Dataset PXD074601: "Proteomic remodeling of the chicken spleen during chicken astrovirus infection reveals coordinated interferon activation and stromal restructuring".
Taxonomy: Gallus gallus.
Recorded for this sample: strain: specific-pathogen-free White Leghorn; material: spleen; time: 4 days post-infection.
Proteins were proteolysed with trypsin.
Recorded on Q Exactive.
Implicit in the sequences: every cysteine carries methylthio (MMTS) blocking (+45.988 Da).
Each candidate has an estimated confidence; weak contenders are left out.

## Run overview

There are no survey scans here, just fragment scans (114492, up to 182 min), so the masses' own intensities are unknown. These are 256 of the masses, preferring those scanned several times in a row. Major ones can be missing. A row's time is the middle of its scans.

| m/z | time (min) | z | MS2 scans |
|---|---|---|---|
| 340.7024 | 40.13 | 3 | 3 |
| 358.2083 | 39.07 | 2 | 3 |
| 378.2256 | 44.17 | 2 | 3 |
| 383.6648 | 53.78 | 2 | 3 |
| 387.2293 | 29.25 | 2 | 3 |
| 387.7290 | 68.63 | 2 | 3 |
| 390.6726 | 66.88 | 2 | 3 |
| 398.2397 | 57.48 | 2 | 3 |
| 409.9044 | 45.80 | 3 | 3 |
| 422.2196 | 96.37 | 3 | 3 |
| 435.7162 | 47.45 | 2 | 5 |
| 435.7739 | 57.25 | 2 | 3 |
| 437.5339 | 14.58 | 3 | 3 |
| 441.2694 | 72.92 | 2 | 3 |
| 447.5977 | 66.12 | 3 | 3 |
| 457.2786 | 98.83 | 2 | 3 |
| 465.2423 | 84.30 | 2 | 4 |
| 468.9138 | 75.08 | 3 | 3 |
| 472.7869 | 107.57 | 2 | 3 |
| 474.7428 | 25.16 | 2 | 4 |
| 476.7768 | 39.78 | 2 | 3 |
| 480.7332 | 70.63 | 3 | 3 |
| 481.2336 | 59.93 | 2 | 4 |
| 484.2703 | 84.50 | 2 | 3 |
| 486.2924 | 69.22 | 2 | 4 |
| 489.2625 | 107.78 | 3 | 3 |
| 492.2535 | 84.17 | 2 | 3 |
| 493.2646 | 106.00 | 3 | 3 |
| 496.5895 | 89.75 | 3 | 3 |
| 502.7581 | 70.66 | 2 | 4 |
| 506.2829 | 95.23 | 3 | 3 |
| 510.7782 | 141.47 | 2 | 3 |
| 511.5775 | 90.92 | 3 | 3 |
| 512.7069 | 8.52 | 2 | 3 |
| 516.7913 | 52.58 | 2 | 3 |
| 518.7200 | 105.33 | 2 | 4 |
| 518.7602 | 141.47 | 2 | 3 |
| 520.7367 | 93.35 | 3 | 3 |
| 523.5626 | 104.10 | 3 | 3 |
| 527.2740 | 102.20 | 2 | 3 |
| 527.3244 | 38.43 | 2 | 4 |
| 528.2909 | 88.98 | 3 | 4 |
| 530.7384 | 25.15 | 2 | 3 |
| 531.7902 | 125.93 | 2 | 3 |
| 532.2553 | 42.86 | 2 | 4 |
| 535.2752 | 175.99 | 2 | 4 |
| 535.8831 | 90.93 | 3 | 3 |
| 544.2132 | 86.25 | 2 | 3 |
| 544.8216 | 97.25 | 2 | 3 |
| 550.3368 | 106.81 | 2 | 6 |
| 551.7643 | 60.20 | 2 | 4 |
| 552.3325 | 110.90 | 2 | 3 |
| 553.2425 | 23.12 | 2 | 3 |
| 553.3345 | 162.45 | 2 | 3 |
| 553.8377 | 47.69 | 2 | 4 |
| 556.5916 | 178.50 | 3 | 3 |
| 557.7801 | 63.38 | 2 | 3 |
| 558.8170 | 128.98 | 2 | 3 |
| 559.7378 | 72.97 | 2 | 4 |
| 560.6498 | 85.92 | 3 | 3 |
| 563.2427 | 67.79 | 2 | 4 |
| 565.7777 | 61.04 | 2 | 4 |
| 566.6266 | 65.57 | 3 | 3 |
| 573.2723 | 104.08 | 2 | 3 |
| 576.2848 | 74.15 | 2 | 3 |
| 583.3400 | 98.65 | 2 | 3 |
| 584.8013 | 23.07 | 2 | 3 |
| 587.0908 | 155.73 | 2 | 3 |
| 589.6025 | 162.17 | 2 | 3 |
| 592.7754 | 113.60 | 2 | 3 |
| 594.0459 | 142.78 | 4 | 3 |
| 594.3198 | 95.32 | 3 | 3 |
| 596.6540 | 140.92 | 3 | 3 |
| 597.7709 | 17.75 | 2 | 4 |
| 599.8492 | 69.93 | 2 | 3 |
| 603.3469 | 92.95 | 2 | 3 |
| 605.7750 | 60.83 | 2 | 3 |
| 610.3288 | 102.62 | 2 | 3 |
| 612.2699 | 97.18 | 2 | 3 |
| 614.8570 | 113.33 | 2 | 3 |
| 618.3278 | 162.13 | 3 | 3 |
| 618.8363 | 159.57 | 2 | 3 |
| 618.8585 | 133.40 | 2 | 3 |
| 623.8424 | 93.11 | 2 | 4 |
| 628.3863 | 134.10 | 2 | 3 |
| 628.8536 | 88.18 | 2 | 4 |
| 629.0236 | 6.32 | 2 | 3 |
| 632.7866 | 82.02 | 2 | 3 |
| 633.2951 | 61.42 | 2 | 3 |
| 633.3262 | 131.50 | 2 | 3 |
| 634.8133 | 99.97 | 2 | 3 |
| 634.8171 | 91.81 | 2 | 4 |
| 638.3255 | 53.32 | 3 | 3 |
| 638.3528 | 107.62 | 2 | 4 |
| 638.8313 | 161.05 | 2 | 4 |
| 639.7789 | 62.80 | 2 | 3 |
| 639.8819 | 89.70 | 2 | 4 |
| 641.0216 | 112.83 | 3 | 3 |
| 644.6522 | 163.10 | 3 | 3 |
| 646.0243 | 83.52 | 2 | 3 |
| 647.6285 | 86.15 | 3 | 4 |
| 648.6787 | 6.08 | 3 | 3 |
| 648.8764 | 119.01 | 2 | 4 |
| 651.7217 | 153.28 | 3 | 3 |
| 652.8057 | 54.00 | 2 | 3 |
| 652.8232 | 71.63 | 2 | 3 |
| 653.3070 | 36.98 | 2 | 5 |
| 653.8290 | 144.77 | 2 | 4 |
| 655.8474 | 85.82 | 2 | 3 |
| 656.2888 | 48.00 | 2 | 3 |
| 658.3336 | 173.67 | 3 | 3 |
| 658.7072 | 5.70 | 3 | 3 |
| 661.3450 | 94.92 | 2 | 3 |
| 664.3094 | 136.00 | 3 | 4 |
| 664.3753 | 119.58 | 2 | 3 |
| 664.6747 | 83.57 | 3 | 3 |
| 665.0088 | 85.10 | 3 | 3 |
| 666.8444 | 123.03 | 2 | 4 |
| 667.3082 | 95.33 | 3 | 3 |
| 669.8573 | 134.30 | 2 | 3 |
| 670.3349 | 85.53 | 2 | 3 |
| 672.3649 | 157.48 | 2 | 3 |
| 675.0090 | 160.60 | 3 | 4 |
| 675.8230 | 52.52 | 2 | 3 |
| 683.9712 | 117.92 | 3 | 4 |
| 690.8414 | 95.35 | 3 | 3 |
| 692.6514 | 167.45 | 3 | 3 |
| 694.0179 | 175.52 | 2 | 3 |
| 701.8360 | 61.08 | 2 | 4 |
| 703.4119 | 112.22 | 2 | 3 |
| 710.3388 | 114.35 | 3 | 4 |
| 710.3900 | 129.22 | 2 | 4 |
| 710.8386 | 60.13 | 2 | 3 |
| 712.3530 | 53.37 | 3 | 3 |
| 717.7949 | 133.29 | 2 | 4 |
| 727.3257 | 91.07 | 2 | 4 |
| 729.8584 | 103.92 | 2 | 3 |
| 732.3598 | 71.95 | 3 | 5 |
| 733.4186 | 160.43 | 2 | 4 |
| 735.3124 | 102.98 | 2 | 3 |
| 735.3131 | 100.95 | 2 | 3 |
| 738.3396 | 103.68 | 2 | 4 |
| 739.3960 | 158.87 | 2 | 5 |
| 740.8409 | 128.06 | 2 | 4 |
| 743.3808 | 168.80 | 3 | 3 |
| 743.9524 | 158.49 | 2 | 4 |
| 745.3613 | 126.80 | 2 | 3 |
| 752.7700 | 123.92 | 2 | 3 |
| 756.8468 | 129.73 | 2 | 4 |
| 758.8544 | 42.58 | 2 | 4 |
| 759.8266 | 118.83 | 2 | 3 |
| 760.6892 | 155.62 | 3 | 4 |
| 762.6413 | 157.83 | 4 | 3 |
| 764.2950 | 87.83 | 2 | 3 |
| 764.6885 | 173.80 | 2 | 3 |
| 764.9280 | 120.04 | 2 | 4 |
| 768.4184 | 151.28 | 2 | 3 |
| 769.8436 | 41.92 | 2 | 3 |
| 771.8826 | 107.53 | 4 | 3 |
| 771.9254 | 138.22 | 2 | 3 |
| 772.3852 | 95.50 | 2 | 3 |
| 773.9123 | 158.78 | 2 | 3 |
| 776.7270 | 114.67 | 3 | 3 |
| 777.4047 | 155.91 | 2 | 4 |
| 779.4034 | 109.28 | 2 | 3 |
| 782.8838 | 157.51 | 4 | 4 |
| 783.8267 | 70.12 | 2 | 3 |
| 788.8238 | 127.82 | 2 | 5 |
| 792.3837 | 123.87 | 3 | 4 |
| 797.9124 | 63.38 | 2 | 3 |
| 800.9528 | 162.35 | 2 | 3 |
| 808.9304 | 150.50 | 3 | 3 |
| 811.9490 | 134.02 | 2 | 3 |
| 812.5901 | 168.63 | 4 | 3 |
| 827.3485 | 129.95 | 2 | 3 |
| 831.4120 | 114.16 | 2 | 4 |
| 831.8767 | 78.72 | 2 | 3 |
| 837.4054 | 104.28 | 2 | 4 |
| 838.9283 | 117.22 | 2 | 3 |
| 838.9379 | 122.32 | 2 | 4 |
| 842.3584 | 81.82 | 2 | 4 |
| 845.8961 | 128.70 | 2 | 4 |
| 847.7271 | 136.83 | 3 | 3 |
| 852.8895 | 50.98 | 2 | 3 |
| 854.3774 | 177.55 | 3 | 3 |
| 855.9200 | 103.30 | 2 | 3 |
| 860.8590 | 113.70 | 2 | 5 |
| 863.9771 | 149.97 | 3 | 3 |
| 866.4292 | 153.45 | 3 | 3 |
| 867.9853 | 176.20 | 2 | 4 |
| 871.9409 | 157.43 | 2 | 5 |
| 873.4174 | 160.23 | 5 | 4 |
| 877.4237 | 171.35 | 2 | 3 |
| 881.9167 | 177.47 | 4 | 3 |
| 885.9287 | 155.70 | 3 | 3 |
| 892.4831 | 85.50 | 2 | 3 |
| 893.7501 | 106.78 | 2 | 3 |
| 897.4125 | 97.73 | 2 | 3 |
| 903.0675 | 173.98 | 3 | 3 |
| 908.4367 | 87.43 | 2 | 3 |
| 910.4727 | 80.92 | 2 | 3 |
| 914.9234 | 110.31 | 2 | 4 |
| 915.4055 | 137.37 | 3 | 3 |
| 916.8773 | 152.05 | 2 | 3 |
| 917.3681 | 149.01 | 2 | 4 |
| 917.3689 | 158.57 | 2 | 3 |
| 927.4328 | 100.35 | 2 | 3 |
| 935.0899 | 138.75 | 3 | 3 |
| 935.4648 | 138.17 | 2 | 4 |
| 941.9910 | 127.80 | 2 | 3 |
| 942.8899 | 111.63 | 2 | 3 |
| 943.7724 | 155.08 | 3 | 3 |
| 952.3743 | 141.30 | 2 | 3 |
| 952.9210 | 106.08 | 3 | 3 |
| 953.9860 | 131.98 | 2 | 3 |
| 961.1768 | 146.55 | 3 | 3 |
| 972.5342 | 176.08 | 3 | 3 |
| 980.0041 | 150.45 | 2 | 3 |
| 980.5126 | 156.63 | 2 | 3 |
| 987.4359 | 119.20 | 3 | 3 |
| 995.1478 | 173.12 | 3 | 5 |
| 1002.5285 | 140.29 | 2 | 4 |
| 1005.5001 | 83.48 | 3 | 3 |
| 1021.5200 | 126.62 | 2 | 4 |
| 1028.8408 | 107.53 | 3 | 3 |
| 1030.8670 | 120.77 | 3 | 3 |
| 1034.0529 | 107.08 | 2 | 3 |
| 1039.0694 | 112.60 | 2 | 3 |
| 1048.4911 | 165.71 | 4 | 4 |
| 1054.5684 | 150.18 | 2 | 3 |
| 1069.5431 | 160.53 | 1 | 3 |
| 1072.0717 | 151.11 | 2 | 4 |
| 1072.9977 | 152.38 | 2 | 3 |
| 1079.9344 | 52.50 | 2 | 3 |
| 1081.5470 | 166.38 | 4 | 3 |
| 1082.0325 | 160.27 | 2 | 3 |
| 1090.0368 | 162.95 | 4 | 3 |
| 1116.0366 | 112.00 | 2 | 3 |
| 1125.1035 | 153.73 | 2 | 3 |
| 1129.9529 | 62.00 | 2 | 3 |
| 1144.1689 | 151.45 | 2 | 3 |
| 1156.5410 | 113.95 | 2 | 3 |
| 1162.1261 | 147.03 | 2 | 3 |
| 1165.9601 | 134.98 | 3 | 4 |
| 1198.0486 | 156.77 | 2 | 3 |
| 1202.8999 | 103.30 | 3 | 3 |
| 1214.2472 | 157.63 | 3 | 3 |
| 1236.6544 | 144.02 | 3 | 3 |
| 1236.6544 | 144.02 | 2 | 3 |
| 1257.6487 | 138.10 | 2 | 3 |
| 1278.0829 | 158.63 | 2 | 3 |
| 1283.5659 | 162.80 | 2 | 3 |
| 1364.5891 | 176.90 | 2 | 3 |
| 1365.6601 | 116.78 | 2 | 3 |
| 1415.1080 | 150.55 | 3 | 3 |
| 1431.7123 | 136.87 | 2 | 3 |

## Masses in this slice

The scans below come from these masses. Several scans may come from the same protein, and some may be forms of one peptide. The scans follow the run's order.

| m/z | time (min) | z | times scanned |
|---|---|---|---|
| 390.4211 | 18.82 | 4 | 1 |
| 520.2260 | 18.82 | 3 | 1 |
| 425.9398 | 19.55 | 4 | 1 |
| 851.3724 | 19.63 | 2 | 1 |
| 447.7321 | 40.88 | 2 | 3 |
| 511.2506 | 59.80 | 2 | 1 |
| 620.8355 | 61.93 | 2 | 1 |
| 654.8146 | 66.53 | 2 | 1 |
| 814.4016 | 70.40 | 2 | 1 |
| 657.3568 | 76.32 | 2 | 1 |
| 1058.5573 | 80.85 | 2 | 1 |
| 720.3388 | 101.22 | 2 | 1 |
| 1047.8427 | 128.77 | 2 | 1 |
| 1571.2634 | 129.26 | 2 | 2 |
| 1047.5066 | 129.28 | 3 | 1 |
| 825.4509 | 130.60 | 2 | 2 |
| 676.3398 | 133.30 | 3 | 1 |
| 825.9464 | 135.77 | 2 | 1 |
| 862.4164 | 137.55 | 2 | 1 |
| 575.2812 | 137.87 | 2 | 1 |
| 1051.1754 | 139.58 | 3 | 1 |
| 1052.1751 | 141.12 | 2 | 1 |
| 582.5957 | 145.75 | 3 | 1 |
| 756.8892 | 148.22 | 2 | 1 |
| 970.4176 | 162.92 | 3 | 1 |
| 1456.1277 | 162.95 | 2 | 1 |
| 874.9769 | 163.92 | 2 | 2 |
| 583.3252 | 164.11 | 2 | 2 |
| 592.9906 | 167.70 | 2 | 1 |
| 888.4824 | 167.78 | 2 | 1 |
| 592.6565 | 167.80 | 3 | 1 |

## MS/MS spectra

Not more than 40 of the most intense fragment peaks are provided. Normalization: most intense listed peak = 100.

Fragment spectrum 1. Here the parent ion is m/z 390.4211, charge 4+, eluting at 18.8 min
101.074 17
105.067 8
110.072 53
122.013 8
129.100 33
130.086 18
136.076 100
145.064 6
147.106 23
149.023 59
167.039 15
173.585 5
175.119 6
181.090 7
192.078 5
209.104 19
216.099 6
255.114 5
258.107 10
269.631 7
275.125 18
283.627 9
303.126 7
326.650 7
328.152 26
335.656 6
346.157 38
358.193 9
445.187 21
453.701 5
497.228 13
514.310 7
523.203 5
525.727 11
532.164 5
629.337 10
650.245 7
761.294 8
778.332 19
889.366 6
Proposed peptide: AHHYGSQCDRPNK
Posterior probability: 0.99
From: NADH dehydrogenase [ubiquinone] 1 alpha subcomplex subunit 8 (NDUFA8, A0A8V1ADS5)
Annotation: 110.072 immonium H, 130.086 y1-NH3, 136.076 immonium Y, 173.585 b3++, 209.104 b2, 216.099 int SQ, 255.114 b4++, 275.125 int HH, 283.627 b5++, 328.152 b3-H2O, 445.187 y7-NH3++, 453.701 y7++, 514.310 y4, 525.727 y9++, 629.337 y5, 778.332 y6, 889.366 y7-NH3

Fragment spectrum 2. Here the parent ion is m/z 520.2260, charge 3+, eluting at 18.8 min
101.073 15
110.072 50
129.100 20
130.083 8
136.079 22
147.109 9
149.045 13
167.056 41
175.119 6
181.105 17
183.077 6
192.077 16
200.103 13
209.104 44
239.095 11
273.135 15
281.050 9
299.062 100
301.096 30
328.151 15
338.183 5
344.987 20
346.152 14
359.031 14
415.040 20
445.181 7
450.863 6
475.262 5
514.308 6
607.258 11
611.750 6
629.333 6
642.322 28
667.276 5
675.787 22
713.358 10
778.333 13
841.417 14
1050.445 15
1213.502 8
The same neutral mass as scan 1, in a different charge state and at about the same time. Shared peaks include scan 1's b2, y4, y5 and y6.
Proposed peptide: AHHYGSQCDRPNK
Posterior probability: 0.99
From: NADH dehydrogenase [ubiquinone] 1 alpha subcomplex subunit 8 (NDUFA8, A0A8V1ADS5)
Annotation: 110.072 immonium H, 209.104 b2, 328.151 b3-H2O, 445.181 int HYGS, 450.863 y11+++, 514.308 y4, 607.258 y10++, 629.333 y5, 667.276 y11-NH3++, 675.787 y11++, 778.333 y6, 1050.445 y9, 1213.502 y10

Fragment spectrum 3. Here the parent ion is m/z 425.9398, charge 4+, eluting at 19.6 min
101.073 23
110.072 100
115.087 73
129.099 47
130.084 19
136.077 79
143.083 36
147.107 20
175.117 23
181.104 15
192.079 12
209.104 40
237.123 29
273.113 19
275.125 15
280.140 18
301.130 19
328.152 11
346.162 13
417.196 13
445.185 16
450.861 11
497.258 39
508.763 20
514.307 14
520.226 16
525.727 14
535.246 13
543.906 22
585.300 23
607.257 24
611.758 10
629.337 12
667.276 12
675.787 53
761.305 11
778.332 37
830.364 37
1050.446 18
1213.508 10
Compared with scan 2, the neutral mass is about 142.07 Da heavier. Shared peaks include scan 2's y4, y5, y6, y9, y10, y10++, y11++ and y11+++.
Proposed peptide: AAAHHYGSQCDRPNK
Posterior probability: 0.99
From: NADH dehydrogenase [ubiquinone] 1 alpha subcomplex subunit 8 (NDUFA8, A0A8V1ADS5)
Annotation: 110.072 immonium H, 115.087 a2, 130.084 y1-NH3, 136.077 immonium Y, 143.083 b2, 209.104 int AH, 275.125 int HH, 280.140 int AAH, 301.130 int HY, 346.162 int AHH, 417.196 int AAHH, 445.185 y7-NH3++, 450.861 y11+++, 514.307 y4, 520.226 y13+++, 525.727 y9++, 543.906 y14+++, 607.257 y10++, 629.337 y5, 667.276 y11-NH3++, 675.787 y11++, 761.305 y6-NH3, 778.332 y6, 1050.446 y9, 1213.508 y10

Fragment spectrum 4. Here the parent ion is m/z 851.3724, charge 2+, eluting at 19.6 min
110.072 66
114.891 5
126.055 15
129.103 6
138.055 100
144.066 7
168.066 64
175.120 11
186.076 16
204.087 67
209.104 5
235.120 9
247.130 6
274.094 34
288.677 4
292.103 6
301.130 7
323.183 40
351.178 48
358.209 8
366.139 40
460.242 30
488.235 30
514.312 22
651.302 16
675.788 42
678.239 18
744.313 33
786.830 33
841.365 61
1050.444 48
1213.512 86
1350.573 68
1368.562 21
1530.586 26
Proposed peptide: AAAHHYGSQCDRPNK picked at isotope +1
Posterior probability: 0.90
From: NADH dehydrogenase [ubiquinone] 1 alpha subcomplex subunit 8 (NDUFA8, A0A8V1ADS5)
Annotation: 110.072 immonium H, 129.103 y1-H2O, 209.104 int AH, 301.130 int HY, 323.183 a4, 351.178 b4, 358.209 y3, 460.242 a5, 488.235 b5, 514.312 y4, 651.302 b6, 675.788 y11++, 744.313 y12++, 1050.444 y9, 1213.512 y10, 1350.573 y11

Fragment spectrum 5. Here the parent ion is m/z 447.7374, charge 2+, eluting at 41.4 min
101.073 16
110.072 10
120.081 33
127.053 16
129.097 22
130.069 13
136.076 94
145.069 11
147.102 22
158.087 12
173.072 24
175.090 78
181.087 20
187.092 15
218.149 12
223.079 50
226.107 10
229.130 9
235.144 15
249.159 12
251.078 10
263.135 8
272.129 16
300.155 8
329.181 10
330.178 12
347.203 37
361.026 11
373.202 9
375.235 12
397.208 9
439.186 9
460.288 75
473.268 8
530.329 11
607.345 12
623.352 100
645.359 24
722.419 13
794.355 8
Proposed peptide: GDVYLTAR
Posterior probability: 0.99
From: carbonyl reductase (NADPH) (CBR3, A0A8V0YHY0)
Annotation: 136.076 immonium Y, 229.130 y2-NH3, 330.178 y3-NH3, 347.203 y3, 460.288 y4, 623.352 y5, 722.419 y6

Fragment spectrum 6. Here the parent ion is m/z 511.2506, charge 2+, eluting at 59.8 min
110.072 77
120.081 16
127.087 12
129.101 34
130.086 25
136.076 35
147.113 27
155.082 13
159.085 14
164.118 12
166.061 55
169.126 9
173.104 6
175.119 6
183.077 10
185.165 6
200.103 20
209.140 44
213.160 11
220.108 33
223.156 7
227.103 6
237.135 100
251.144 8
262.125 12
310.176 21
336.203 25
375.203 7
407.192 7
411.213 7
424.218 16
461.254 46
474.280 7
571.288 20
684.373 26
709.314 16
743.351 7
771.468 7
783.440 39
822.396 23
Proposed peptide: AQINSLACR
Posterior probability: 0.60
From: Fructose-bisphosphate aldolase B (ALDOB, P07341), if the peptide is right
Annotation: 175.119 y1, 183.077 b2-NH3, 200.103 b2, 709.314 y6, 822.396 y7
Likely interfering peptide: VHVIFNYK (2+), giving 147.113 y1, 237.135 b2, 310.176 y2, 336.203 b3, 424.218 y3, 571.288 y4, 684.373 y5, 783.440 y6

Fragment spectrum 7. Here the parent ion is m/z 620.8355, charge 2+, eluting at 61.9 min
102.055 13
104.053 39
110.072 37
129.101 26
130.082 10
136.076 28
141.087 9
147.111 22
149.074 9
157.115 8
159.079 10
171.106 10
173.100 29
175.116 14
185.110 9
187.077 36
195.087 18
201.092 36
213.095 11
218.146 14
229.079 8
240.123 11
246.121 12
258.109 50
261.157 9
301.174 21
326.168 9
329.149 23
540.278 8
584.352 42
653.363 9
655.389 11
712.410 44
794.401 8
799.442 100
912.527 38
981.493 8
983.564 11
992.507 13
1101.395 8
Proposed peptide: GEAALSGAPAALGR
Posterior probability: 0.99
From: Glycerol-3-phosphate phosphatase (PGP, Q5F4B1)
Annotation: 102.055 immonium E, 159.079 a2, 258.109 b3, 329.149 b4, 584.352 y6, 655.389 y7, 712.410 y8, 799.442 y9, 912.527 y10, 983.564 y11

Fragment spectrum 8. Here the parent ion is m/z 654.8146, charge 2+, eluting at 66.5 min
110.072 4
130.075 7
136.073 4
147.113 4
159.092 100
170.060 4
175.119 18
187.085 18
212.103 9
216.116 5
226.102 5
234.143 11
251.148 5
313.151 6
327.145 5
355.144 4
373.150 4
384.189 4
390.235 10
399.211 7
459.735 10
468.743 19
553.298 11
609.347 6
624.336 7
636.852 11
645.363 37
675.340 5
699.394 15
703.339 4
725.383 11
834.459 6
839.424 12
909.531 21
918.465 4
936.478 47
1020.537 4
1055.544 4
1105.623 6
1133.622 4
Proposed peptide: EGWPNTAYGVSK
Posterior probability: 0.99
From: carbonyl reductase (NADPH) (CBR3, A0A8V0YHY0)
Annotation: 147.113 y1, 159.092 immonium W, 212.103 int PN, 234.143 y2, 313.151 int PNT, 373.150 b3, 384.189 int PNTA, 390.235 y4, 459.735 y9-H2O++, 468.743 y9++, 553.298 y5, 624.336 y6, 725.383 y7, 839.424 y8, 918.465 y9-H2O, 936.478 y9

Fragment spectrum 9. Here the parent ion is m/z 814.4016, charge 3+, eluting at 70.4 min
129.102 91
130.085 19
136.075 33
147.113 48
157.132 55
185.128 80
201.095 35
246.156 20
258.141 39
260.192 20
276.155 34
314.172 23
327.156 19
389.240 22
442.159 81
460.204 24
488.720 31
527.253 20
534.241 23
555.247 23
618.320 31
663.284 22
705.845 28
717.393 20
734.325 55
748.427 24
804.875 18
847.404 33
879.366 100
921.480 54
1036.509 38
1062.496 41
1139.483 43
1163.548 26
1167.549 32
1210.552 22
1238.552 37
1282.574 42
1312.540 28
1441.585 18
Proposed peptide: not identified
Part of the spectrum fits: IAECTSQLAEEEEK (2+), giving 147.113 y1, 185.128 b2, 276.155 y2, 314.172 b3, 534.241 y4, 663.284 y5, 734.325 y6, 847.404 y7, 1062.496 y9, 1163.548 y10, 1312.540 y11, 1441.585 y12

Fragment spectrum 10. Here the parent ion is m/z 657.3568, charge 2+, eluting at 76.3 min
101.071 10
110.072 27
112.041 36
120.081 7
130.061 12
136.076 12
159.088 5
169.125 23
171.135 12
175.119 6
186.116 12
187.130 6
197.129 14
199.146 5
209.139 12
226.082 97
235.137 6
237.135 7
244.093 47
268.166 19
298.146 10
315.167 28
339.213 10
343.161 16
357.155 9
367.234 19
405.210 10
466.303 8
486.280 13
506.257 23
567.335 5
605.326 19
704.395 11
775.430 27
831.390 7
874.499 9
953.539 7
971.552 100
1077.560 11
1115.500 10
Proposed peptide: [Acetyl]-SNVPVAVVTGSNK
Posterior probability: 0.99
From: carbonyl reductase (NADPH) (CBR3, A0A8V0YHY0)
Annotation: 197.129 int VP, 199.146 int VV, 226.082 b2-H2O, 244.093 b2, 268.166 int PVA, 315.167 a3, 343.161 b3, 367.234 int VPVA, 405.210 y4, 466.303 int PVAVV, 486.280 y10++, 506.257 y5, 605.326 y6, 704.395 y7, 775.430 y8, 874.499 y9, 953.539 y10-H2O, 971.552 y10

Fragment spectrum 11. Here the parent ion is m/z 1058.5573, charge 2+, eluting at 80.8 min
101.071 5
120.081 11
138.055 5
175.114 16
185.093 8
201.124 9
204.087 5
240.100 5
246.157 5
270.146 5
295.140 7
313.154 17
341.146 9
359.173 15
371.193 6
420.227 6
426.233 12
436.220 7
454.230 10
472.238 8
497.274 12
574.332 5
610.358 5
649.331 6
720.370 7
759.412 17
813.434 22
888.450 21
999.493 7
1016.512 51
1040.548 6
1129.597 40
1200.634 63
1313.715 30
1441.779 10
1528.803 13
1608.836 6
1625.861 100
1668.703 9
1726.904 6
Proposed peptide: ISSTTPSQLAIQENANTLAR picked at isotope +1
Posterior probability: 0.99
From: Fructose-bisphosphate aldolase B (ALDOB, P07341)
Annotation: 101.071 immonium Q, 185.093 int PS, 201.124 b2, 246.157 y2, 270.146 b3-H2O, 371.193 b4-H2O, 426.233 int PSQL, 472.238 b5-H2O, 497.274 int PSQLA, 574.332 y5, 610.358 int PSQLAI, 759.412 y7, 813.434 y15++, 888.450 y8, 999.493 y9-NH3, 1016.512 y9, 1129.597 y10, 1200.634 y11, 1313.715 y12, 1441.779 y13, 1528.803 y14, 1608.836 y15-NH3, 1625.861 y15, 1726.904 y16

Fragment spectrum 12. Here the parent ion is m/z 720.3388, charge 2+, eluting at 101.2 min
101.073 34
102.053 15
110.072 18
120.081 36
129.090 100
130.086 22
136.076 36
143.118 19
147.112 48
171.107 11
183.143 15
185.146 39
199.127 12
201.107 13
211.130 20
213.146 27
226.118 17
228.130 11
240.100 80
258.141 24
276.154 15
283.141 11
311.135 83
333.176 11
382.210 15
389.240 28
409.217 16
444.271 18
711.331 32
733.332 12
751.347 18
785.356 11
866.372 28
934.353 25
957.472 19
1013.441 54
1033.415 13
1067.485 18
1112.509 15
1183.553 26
Proposed peptide: QQAVFDNCVLEK
Posterior probability: 0.99
From: NADH dehydrogenase [ubiquinone] 1 alpha subcomplex subunit 8 (NDUFA8, A0A8V1ADS5)
Annotation: 101.073 a1, 120.081 immonium F, 130.086 y1-NH3, 147.112 y1, 240.100 b2-NH3, 258.141 y2-H2O, 276.154 y2, 311.135 b3-NH3, 389.240 y3, 409.217 b4-H2O, 711.331 precursor-H2O++, 733.332 y6-H2O, 751.347 y6, 785.356 b7-H2O, 866.372 y7, 934.353 b8-H2O, 1013.441 y8, 1033.415 b9-H2O, 1112.509 y9, 1183.553 y10

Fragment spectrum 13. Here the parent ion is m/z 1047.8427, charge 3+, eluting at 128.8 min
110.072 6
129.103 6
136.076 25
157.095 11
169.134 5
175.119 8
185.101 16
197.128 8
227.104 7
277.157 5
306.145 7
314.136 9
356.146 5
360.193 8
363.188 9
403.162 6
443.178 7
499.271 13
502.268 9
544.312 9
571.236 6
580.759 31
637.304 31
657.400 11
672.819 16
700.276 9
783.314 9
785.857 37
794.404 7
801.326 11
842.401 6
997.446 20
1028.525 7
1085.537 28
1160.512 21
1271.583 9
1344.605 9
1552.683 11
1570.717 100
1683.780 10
Proposed peptide: SPEEGAETPVYLALLPSDADGPHGQFVSEK picked at isotope +1
Posterior probability: 0.95
Other candidates: PSEEGAETPVYLALLPSDADGPHGQFVSEK picked at isotope +1 (0.05)
Two adjacent residues could be the other way round.
From: carbonyl reductase (NADPH) (CBR3, A0A8V0YHY0)
Annotation under the best match: 110.072 immonium H, 129.103 y1-H2O, 136.076 immonium Y, 157.095 a2, 169.134 int PV-CO, 197.128 int PV, 227.104 int PE, 277.157 int YL, 314.136 b3, 356.146 int PEE, 360.193 y6-H2O++, 363.188 y3, 443.178 b4, 544.312 int PVYLA, 571.236 b6, 657.400 int PVYLAL, 700.276 b7, 783.314 b8-H2O, 785.857 y15++, 794.404 y7, 801.326 b8, 842.401 y16++, 997.446 b10, 1028.525 y9, 1085.537 y10, 1160.512 b11, 1271.583 y12, 1552.683 y15-H2O, 1570.717 y15, 1683.780 y16

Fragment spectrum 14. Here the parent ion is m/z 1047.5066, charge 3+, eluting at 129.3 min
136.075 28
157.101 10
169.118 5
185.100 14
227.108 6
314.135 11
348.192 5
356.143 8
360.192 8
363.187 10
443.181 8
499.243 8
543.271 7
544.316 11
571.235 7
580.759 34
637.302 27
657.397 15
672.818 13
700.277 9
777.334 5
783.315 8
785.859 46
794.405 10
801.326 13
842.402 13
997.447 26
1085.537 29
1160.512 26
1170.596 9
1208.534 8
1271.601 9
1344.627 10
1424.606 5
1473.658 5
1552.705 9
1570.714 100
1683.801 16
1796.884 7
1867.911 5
Proposed peptide: SPEEGAETPVYLALLPSDADGPHGQFVSEK
Posterior probability: 0.80
Other candidates: PSEEGAETPVYLALLPSDADGPHGQFVSEK (0.20)
Two adjacent residues could be the other way round.
From: carbonyl reductase (NADPH) (CBR3, A0A8V0YHY0), if the peptide is right
Annotation under the best match: 136.075 immonium Y, 314.135 b3, 348.192 int YLA, 356.143 int PEE, 360.192 y6-H2O++, 363.187 y3, 443.181 b4, 543.271 y10++, 544.316 int PVYLA, 571.235 b6, 657.397 int PVYLAL, 700.277 b7, 783.315 b8-H2O, 785.859 y15++, 794.405 y7, 801.326 b8, 842.402 y16++, 997.447 b10, 1085.537 y10, 1160.512 b11, 1170.596 y22++, 1271.601 y12, 1344.627 b13, 1473.658 y14, 1552.705 y15-H2O, 1570.714 y15, 1683.801 y16, 1796.884 y17, 1867.911 y18

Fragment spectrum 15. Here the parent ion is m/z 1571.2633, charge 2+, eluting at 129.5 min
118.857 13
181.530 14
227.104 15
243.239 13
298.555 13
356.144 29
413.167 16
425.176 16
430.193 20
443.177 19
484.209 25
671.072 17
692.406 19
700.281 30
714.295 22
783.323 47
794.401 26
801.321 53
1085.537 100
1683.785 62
Proposed peptide: SPEEGAETPVYLALLPSDADGPHGQFVSEK picked at isotope +1
Posterior probability: 0.60
From: carbonyl reductase (NADPH) (CBR3, A0A8V0YHY0), if the peptide is right
Annotation: 227.104 int PE, 356.144 int PEE, 413.167 int PEEG, 443.177 b4, 700.281 b7, 783.323 b8-H2O, 794.401 y7, 801.321 b8, 1085.537 y10, 1683.785 y16

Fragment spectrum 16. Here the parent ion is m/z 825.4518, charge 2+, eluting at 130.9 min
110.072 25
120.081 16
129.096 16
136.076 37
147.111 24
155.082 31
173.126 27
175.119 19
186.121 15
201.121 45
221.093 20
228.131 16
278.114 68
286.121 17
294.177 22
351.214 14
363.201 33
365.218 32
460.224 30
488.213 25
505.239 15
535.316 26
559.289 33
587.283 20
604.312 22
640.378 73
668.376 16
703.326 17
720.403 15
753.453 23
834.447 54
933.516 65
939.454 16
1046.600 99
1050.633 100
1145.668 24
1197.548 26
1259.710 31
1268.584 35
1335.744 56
Proposed peptide: YGGLNVLVNNAGIAFK
Posterior probability: 0.99
From: carbonyl reductase (NADPH) (CBR3, A0A8V0YHY0)
Annotation: 120.081 immonium F, 136.076 immonium Y, 147.111 y1, 221.093 b2, 278.114 b3, 365.218 y3, 488.213 b5-NH3, 505.239 b5, 587.283 b6-NH3, 604.312 b6, 720.403 y7, 834.447 y8, 933.516 y9, 1046.600 y10, 1145.668 y11, 1259.710 y12

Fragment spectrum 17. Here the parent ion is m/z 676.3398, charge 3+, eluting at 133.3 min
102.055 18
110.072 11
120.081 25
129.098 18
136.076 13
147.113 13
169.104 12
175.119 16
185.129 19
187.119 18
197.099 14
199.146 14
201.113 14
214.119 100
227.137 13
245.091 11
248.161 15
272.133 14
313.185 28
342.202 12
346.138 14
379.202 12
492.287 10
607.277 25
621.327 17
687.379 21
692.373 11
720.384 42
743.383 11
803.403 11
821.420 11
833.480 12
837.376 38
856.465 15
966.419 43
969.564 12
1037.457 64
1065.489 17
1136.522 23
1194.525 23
Proposed peptide: FRSDTITEDELVELMTK
Posterior probability: 0.99
From: carbonyl reductase (NADPH) (CBR3, A0A8V0YHY0)
Annotation: 102.055 immonium E, 120.081 immonium F, 147.113 y1, 248.161 y2, 342.202 int ELV, 379.202 y3, 492.287 y4, 607.277 b5, 621.327 y5, 803.403 b7-H2O, 821.420 b7, 833.480 y7, 1065.489 b9, 1194.525 b10

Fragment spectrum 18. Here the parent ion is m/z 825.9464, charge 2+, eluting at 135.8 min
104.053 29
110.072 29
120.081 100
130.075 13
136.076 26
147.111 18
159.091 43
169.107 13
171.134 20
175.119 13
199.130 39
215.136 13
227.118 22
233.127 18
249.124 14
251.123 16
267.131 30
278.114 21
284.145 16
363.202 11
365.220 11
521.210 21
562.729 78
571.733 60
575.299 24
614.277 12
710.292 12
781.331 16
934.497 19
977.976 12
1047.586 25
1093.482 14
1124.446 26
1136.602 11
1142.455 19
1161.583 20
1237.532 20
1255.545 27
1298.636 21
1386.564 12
Proposed peptide: YGGLNVLVNN[Deamidated]AGIAFK
Posterior probability: 0.35
Other candidates: YGGLNVLVN[Deamidated]NAGIAFK (0.30)
The peaks do not settle the modification site.
From: carbonyl reductase (NADPH) (CBR3, A0A8V0YHY0), if the peptide is right
Annotation under the best match: 120.081 immonium F, 136.076 immonium Y, 147.111 y1, 278.114 b3, 365.220 y3, 934.497 y9, 1047.586 y10

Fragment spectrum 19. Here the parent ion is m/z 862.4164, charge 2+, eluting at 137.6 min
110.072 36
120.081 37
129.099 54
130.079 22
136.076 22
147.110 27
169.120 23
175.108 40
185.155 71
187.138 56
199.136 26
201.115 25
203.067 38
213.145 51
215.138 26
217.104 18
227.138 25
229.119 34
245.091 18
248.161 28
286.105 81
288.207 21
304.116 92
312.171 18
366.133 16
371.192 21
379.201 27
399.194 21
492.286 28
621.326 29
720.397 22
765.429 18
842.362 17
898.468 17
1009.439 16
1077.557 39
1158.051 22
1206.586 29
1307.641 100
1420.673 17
Against scan 17, the neutral mass is about 303.18 Da lighter. The peaks in common include scan 17's y1, y2, y3, y4 and y5.
Proposed peptide: SDTITEDELVELMTK
Posterior probability: 0.99
From: carbonyl reductase (NADPH) (CBR3, A0A8V0YHY0)
Annotation: 147.110 y1, 203.067 b2, 215.138 int TI, 229.119 int VE, 248.161 y2, 286.105 b3-H2O, 304.116 b3, 379.201 y3, 399.194 b4-H2O, 492.286 y4, 621.326 y5, 720.397 y6, 1077.557 y9, 1206.586 y10, 1307.641 y11

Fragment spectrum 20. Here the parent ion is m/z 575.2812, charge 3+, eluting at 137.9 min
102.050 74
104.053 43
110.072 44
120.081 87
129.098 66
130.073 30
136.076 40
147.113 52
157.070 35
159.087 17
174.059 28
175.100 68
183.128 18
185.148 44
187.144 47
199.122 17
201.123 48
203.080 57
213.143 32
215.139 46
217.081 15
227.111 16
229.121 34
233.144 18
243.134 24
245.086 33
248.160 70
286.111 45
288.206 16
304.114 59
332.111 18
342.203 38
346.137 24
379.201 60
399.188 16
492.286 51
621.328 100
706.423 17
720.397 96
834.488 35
The same neutral mass as scan 19, in a different charge state and at about the same time. Recurring here: scan 19's b3, y1, y2, y3, y4, y5 and y6.
Proposed peptide: SDTITEDELVELMTK
Posterior probability: 0.99
From: carbonyl reductase (NADPH) (CBR3, A0A8V0YHY0)
Annotation: 104.053 immonium M, 147.113 y1, 248.160 y2, 304.114 b3, 342.203 int ELV, 379.201 y3, 399.188 b4-H2O, 492.286 y4, 621.328 y5, 720.397 y6

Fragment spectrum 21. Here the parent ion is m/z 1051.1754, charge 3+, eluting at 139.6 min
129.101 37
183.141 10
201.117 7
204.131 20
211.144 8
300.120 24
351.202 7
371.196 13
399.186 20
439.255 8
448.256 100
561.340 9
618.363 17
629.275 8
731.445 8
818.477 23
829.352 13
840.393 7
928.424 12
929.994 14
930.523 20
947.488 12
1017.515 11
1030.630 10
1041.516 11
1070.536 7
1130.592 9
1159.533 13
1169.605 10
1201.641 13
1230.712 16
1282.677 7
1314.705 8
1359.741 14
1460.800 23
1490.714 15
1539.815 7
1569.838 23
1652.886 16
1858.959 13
Proposed peptide: YASICQQNGLVPIVEPEVLPDGDHDLQR
Posterior probability: 0.60
From: Fructose-bisphosphate aldolase B (ALDOB, P07341), if the peptide is right
Annotation: 840.393 y7, 1490.714 y13

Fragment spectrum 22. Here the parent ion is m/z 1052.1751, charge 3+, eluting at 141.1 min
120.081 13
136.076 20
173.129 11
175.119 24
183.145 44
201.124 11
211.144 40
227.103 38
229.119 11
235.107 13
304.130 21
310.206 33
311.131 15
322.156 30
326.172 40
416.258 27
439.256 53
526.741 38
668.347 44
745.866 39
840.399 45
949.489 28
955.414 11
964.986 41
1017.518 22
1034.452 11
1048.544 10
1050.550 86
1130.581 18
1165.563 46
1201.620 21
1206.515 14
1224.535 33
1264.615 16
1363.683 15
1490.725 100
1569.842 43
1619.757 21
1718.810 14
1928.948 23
Proposed peptide: YASICQQN[Deamidated]GLVPIVEPEVLPDGDHDLQR picked at isotope +2
Posterior probability: 0.80
From: Fructose-bisphosphate aldolase B (ALDOB, P07341), if the peptide is right
Annotation: 136.076 immonium Y, 173.129 int SI-CO, 175.119 y1, 201.124 int SI, 211.144 int PI, 227.103 int EP, 229.119 int VE, 235.107 b2, 304.130 b3-H2O, 326.172 int VEP, 416.258 y3, 439.256 int PIVE, 526.741 y9++, 668.347 y5, 745.866 y13++, 840.399 y7, 955.414 y8, 964.986 y17++, 1034.452 y9-H2O, 1165.563 y10, 1206.515 b11-H2O, 1224.535 b11, 1264.615 y11, 1490.725 y13, 1619.757 y14, 1718.810 y15, 1928.948 y17

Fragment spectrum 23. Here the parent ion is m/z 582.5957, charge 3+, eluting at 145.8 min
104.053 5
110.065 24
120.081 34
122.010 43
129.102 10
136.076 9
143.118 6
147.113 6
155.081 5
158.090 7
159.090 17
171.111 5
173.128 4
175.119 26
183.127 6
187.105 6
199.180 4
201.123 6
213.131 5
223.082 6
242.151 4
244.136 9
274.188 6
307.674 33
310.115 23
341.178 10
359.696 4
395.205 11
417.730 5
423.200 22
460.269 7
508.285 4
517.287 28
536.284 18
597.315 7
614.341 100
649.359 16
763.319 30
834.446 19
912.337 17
Proposed peptide: GDHILLNACCPGWVR
Posterior probability: 0.99
From: carbonyl reductase (NADPH) (CBR3, A0A8V0YHY0)
Annotation: 155.081 int PG, 158.090 y1-NH3, 159.090 immonium W, 175.119 y1, 274.188 y2, 307.674 y5++, 310.115 b3, 395.205 a4, 417.730 b8++, 423.200 b4, 460.269 y3, 508.285 a5, 517.287 y4, 536.284 b5, 597.315 y5-NH3, 614.341 y5, 649.359 b6, 834.446 b8, 912.337 y7

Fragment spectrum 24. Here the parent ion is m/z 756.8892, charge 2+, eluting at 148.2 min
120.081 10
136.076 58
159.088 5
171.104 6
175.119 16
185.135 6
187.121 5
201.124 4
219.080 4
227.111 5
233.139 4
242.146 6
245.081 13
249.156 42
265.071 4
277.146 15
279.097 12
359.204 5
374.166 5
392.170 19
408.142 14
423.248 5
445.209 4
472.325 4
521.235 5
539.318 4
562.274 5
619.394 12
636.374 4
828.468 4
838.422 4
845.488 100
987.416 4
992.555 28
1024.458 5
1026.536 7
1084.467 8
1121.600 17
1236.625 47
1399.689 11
Proposed peptide: IYDEFPEFALLR
Posterior probability: 0.99
From: DIS3 homolog, exosome endoribonuclease and 3'-5' exoribonuclease (DIS3, A0A8V0X405)
Annotation: 120.081 immonium F, 136.076 immonium Y, 175.119 y1, 249.156 a2, 279.097 int YD, 408.142 int YDE, 423.248 y7++, 445.209 int PEFA, 472.325 y4, 619.394 y5, 828.468 y7-NH3, 845.488 y7, 992.555 y8, 1121.600 y9, 1236.625 y10, 1399.689 y11

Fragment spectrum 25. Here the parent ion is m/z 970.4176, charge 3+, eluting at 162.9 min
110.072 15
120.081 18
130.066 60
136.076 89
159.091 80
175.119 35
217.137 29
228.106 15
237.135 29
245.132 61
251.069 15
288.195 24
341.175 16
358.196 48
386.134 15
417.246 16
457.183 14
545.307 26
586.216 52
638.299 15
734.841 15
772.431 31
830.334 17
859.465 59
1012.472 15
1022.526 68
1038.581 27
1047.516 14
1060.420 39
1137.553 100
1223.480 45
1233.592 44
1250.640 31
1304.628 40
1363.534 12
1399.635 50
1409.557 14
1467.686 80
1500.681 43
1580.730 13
Proposed peptide: VHCAEPFTEYWTCIDYSNLQELR
Posterior probability: 0.99
From: NADH dehydrogenase [ubiquinone] 1 alpha subcomplex subunit 8 (NDUFA8, A0A8V1ADS5)
Annotation: 110.072 immonium H, 120.081 immonium F, 136.076 immonium Y, 159.091 immonium W, 175.119 y1, 237.135 b2, 386.134 b3, 417.246 y3, 545.307 y4, 586.216 b5, 772.431 y6, 830.334 b7, 859.465 y7, 1022.526 y8, 1060.420 b9, 1137.553 y9, 1223.480 b10, 1250.640 y10, 1399.635 y11, 1409.557 b11, 1500.681 y12

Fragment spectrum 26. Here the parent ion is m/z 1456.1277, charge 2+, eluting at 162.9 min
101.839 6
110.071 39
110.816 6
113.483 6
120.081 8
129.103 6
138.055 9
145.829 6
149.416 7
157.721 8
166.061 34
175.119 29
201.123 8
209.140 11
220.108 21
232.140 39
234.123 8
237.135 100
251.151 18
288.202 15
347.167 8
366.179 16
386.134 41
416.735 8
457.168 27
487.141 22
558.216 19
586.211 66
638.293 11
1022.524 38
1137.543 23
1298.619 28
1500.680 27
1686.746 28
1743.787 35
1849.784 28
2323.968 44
Proposed peptide: VHCAEPFTEYWTCIDYSNLQELR picked at isotope +2
Posterior probability: 0.90
From: NADH dehydrogenase [ubiquinone] 1 alpha subcomplex subunit 8 (NDUFA8, A0A8V1ADS5)
Annotation: 110.071 immonium H, 120.081 immonium F, 175.119 y1, 209.140 a2, 237.135 b2, 288.202 y2, 386.134 b3, 457.168 b4, 487.141 int HCAE, 558.216 a5, 586.211 b5, 1022.524 y8, 1137.543 y9, 1500.680 y12, 1686.746 y13

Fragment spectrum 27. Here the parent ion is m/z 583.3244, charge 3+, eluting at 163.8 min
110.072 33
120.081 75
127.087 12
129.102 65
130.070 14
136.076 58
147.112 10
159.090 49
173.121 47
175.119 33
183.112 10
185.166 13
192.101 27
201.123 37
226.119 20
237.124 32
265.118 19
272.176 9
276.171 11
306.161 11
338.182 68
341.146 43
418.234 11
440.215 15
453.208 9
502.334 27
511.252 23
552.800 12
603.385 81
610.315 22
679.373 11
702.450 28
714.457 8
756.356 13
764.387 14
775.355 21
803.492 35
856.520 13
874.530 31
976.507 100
Proposed peptide: YTPQDVAVATVTTLLR
Posterior probability: 0.99
From: Fructose-bisphosphate aldolase B (ALDOB, P07341)
Annotation: 136.076 immonium Y, 175.119 y1, 237.124 a2, 265.118 b2, 341.146 int PQD, 440.215 int PQDV, 502.334 y4, 511.252 int PQDVA, 603.385 y5, 610.315 int PQDVAV, 702.450 y6, 775.355 b7, 803.492 y7, 856.520 y8-H2O, 874.530 y8

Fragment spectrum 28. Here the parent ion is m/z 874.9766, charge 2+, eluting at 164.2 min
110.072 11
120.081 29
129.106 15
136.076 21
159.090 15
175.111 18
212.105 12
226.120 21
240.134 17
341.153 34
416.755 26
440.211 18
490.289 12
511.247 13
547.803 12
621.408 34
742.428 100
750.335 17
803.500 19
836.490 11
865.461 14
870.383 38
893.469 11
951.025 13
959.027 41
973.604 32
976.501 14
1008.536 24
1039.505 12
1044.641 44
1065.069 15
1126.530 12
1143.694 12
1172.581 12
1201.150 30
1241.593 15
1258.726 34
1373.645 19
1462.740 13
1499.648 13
Proposed peptide: YTPQDVAVATVTTLLR picked at isotope +1
Posterior probability: 0.80
From: Fructose-bisphosphate aldolase B (ALDOB, P07341), if the peptide is right
Annotation: 136.076 immonium Y, 440.211 int PQDV, 742.428 y14++, 803.500 y7, 973.604 y9, 1044.641 y10, 1258.726 y12

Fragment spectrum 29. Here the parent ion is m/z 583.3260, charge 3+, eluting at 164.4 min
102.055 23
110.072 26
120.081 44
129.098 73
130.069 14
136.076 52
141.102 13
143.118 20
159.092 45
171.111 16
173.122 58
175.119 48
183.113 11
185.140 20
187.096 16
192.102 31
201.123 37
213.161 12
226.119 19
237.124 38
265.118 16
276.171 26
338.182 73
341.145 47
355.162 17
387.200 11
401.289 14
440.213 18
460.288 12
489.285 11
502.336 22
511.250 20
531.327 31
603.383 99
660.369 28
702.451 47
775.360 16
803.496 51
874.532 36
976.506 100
The same precursor as scan 27. Recurring here: that scan's b2, b7, y1, y4, y5, y6, y7 and y8.
Proposed peptide: YTPQDVAVATVTTLLR
Posterior probability: 0.99
From: Fructose-bisphosphate aldolase B (ALDOB, P07341)
Annotation: 136.076 immonium Y, 175.119 y1, 237.124 a2, 265.118 b2, 341.145 int PQD, 401.289 y3, 440.213 int PQDV, 502.336 y4, 511.250 int PQDVA, 603.383 y5, 702.451 y6, 775.360 b7, 803.496 y7, 874.532 y8

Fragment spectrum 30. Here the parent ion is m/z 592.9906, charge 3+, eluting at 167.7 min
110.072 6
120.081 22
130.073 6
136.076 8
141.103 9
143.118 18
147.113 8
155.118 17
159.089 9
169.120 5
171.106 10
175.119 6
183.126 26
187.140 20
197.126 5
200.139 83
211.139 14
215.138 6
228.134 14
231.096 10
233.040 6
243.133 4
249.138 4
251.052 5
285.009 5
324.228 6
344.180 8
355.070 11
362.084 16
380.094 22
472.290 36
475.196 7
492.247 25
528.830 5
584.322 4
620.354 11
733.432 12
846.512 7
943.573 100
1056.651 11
Proposed peptide: NICTELLPLIKPYGR picked at isotope +1
Posterior probability: 0.99
From: carbonyl reductase (NADPH) (CBR3, A0A8V0YHY0)
Annotation: 136.076 immonium Y, 175.119 y1, 200.139 a2, 215.138 int EL-CO, 228.134 b2, 231.096 int TE, 233.040 int CT-H2O, 243.133 int EL, 251.052 int CT, 324.228 int LLP, 344.180 int TEL, 362.084 int CTE-H2O, 380.094 int CTE, 472.290 y8++, 492.247 y4, 528.830 y9++, 620.354 y5, 733.432 y6, 846.512 y7, 943.573 y8, 1056.651 y9

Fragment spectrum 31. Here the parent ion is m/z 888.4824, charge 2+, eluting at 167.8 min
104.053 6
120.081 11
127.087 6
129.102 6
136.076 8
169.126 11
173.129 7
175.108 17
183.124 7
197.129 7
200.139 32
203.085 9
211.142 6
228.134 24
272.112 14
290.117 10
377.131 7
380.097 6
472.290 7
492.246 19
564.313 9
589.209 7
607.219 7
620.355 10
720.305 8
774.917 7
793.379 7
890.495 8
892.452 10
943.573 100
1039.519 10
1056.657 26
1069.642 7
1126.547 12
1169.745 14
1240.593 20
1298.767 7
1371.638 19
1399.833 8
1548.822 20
Proposed peptide: NICTELLPLIKPYGR
Posterior probability: 0.99
From: carbonyl reductase (NADPH) (CBR3, A0A8V0YHY0)
Annotation: 136.076 immonium Y, 200.139 a2, 228.134 b2, 377.131 b3, 380.097 int CTE, 472.290 y8++, 589.209 b5-H2O, 607.219 b5, 620.355 y5, 720.305 b6, 774.917 y13++, 943.573 y8, 1056.657 y9, 1169.745 y10, 1399.833 y12, 1548.822 y13
Likely interfering peptide: AMSIMNSFVNDIFER (2+), giving 203.085 b2, 290.117 b3, 564.313 y4, 793.379 y6, 892.452 y7, 1039.519 y8, 1126.547 y9, 1240.593 y10, 1371.638 y11

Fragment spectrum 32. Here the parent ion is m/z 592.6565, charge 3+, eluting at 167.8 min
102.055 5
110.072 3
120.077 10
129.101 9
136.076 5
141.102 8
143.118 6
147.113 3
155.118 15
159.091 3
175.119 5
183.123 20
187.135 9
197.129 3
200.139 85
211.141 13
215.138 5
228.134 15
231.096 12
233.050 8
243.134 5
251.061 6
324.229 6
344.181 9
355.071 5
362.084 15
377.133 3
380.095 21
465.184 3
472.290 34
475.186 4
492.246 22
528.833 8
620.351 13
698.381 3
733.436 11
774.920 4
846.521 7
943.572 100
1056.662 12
The same neutral mass as scan 31, in a different charge state and at about the same time. Recurring here: scan 31's b2, b3, y5, y8, y8++, y9 and y13++.
Proposed peptide: NICTELLPLIKPYGR
Posterior probability: 0.99
From: carbonyl reductase (NADPH) (CBR3, A0A8V0YHY0)
Annotation: 102.055 immonium E, 136.076 immonium Y, 175.119 y1, 200.139 a2, 215.138 int EL-CO, 228.134 b2, 231.096 int TE, 243.134 int EL, 324.229 int LLP, 344.181 int TEL, 362.084 int CTE-H2O, 377.133 b3, 380.095 int CTE, 472.290 y8++, 528.833 y9++, 620.351 y5, 733.436 y6, 774.920 y13++, 846.521 y7, 943.572 y8, 1056.662 y9

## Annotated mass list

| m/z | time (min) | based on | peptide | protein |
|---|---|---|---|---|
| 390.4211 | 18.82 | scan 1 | AHHYGSQCDRPNK | NDUFA8 |
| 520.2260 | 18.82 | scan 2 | AHHYGSQCDRPNK | NDUFA8 |
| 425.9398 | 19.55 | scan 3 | AAAHHYGSQCDRPNK | NDUFA8 |
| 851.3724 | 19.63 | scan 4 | AAAHHYGSQCDRPNK picked at isotope +1 | NDUFA8 |
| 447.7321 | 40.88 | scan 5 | GDVYLTAR | CBR3 |
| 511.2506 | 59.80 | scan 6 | AQINSLACR (uncertain) | ALDOB, if the peptide is right |
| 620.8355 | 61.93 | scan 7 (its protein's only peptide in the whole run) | GEAALSGAPAALGR | PGP (rests on one peptide) |
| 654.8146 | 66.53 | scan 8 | EGWPNTAYGVSK | CBR3 |
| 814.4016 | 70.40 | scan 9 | unlabelled | - |
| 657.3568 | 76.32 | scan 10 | [Acetyl]-SNVPVAVVTGSNK | CBR3 |
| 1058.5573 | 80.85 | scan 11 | ISSTTPSQLAIQENANTLAR picked at isotope +1 | ALDOB |
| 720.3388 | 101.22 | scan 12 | QQAVFDNCVLEK | NDUFA8 |
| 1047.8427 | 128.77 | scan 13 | SPEEGAETPVYLALLPSDADGPHGQFVSEK picked at isotope +1 | CBR3 |
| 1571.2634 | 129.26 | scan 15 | SPEEGAETPVYLALLPSDADGPHGQFVSEK picked at isotope +1 (uncertain) | CBR3, if the peptide is right |
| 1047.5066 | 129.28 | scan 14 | SPEEGAETPVYLALLPSDADGPHGQFVSEK (uncertain) | CBR3, if the peptide is right |
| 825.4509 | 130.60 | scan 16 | YGGLNVLVNNAGIAFK | CBR3 |
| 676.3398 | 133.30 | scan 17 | FRSDTITEDELVELMTK | CBR3 |
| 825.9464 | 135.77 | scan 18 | YGGLNVLVNN[Deamidated]AGIAFK (only a guess) | CBR3, if the peptide is right |
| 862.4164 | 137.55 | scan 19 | SDTITEDELVELMTK | CBR3 |
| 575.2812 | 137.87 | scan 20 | SDTITEDELVELMTK | CBR3 |
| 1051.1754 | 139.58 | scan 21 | YASICQQNGLVPIVEPEVLPDGDHDLQR (uncertain) | ALDOB, if the peptide is right |
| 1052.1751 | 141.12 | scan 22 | YASICQQN[Deamidated]GLVPIVEPEVLPDGDHDLQR picked at isotope +2 (uncertain) | ALDOB, if the peptide is right |
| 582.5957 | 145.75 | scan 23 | GDHILLNACCPGWVR | CBR3 |
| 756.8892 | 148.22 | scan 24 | IYDEFPEFALLR | DIS3 |
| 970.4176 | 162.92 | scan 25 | VHCAEPFTEYWTCIDYSNLQELR | NDUFA8 |
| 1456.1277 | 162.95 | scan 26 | VHCAEPFTEYWTCIDYSNLQELR picked at isotope +2 | NDUFA8 |
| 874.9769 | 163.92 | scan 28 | YTPQDVAVATVTTLLR picked at isotope +1 (uncertain) | ALDOB, if the peptide is right |
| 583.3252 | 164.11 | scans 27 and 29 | YTPQDVAVATVTTLLR | ALDOB |
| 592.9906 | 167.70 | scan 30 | NICTELLPLIKPYGR picked at isotope +1 | CBR3 |
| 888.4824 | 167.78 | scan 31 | NICTELLPLIKPYGR | CBR3 |
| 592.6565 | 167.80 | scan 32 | NICTELLPLIKPYGR | CBR3 |

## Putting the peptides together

- Scans 1, 2, 3, 4, 12, 25 and 26: 4 peptides of NADH dehydrogenase [ubiquinone] 1 alpha subcomplex subunit 8 (NDUFA8, A0A8V1ADS5). These scans cover residues 27-41, 76-98 and 103-114 of its 228 residues.
- Scans 5, 8, 10, 13, 16, 17, 19, 20, 23, 30, 31 and 32: 9 peptides of carbonyl reductase (NADPH) (CBR3, A0A8V0YHY0). These scans cover residues 103-115, 131-138, 181-196, 220-234, 258-274, 287-298, 318-332 and 343-372 of its 377 residues. Scans 14, 15 and 18 may belong here too.
- Scans 11, 27 and 29: 2 peptides of Fructose-bisphosphate aldolase B (ALDOB, P07341). These scans cover residues 154-173 and 244-259 of its 364 residues. Scans 6, 21, 22 and 28 may belong here too.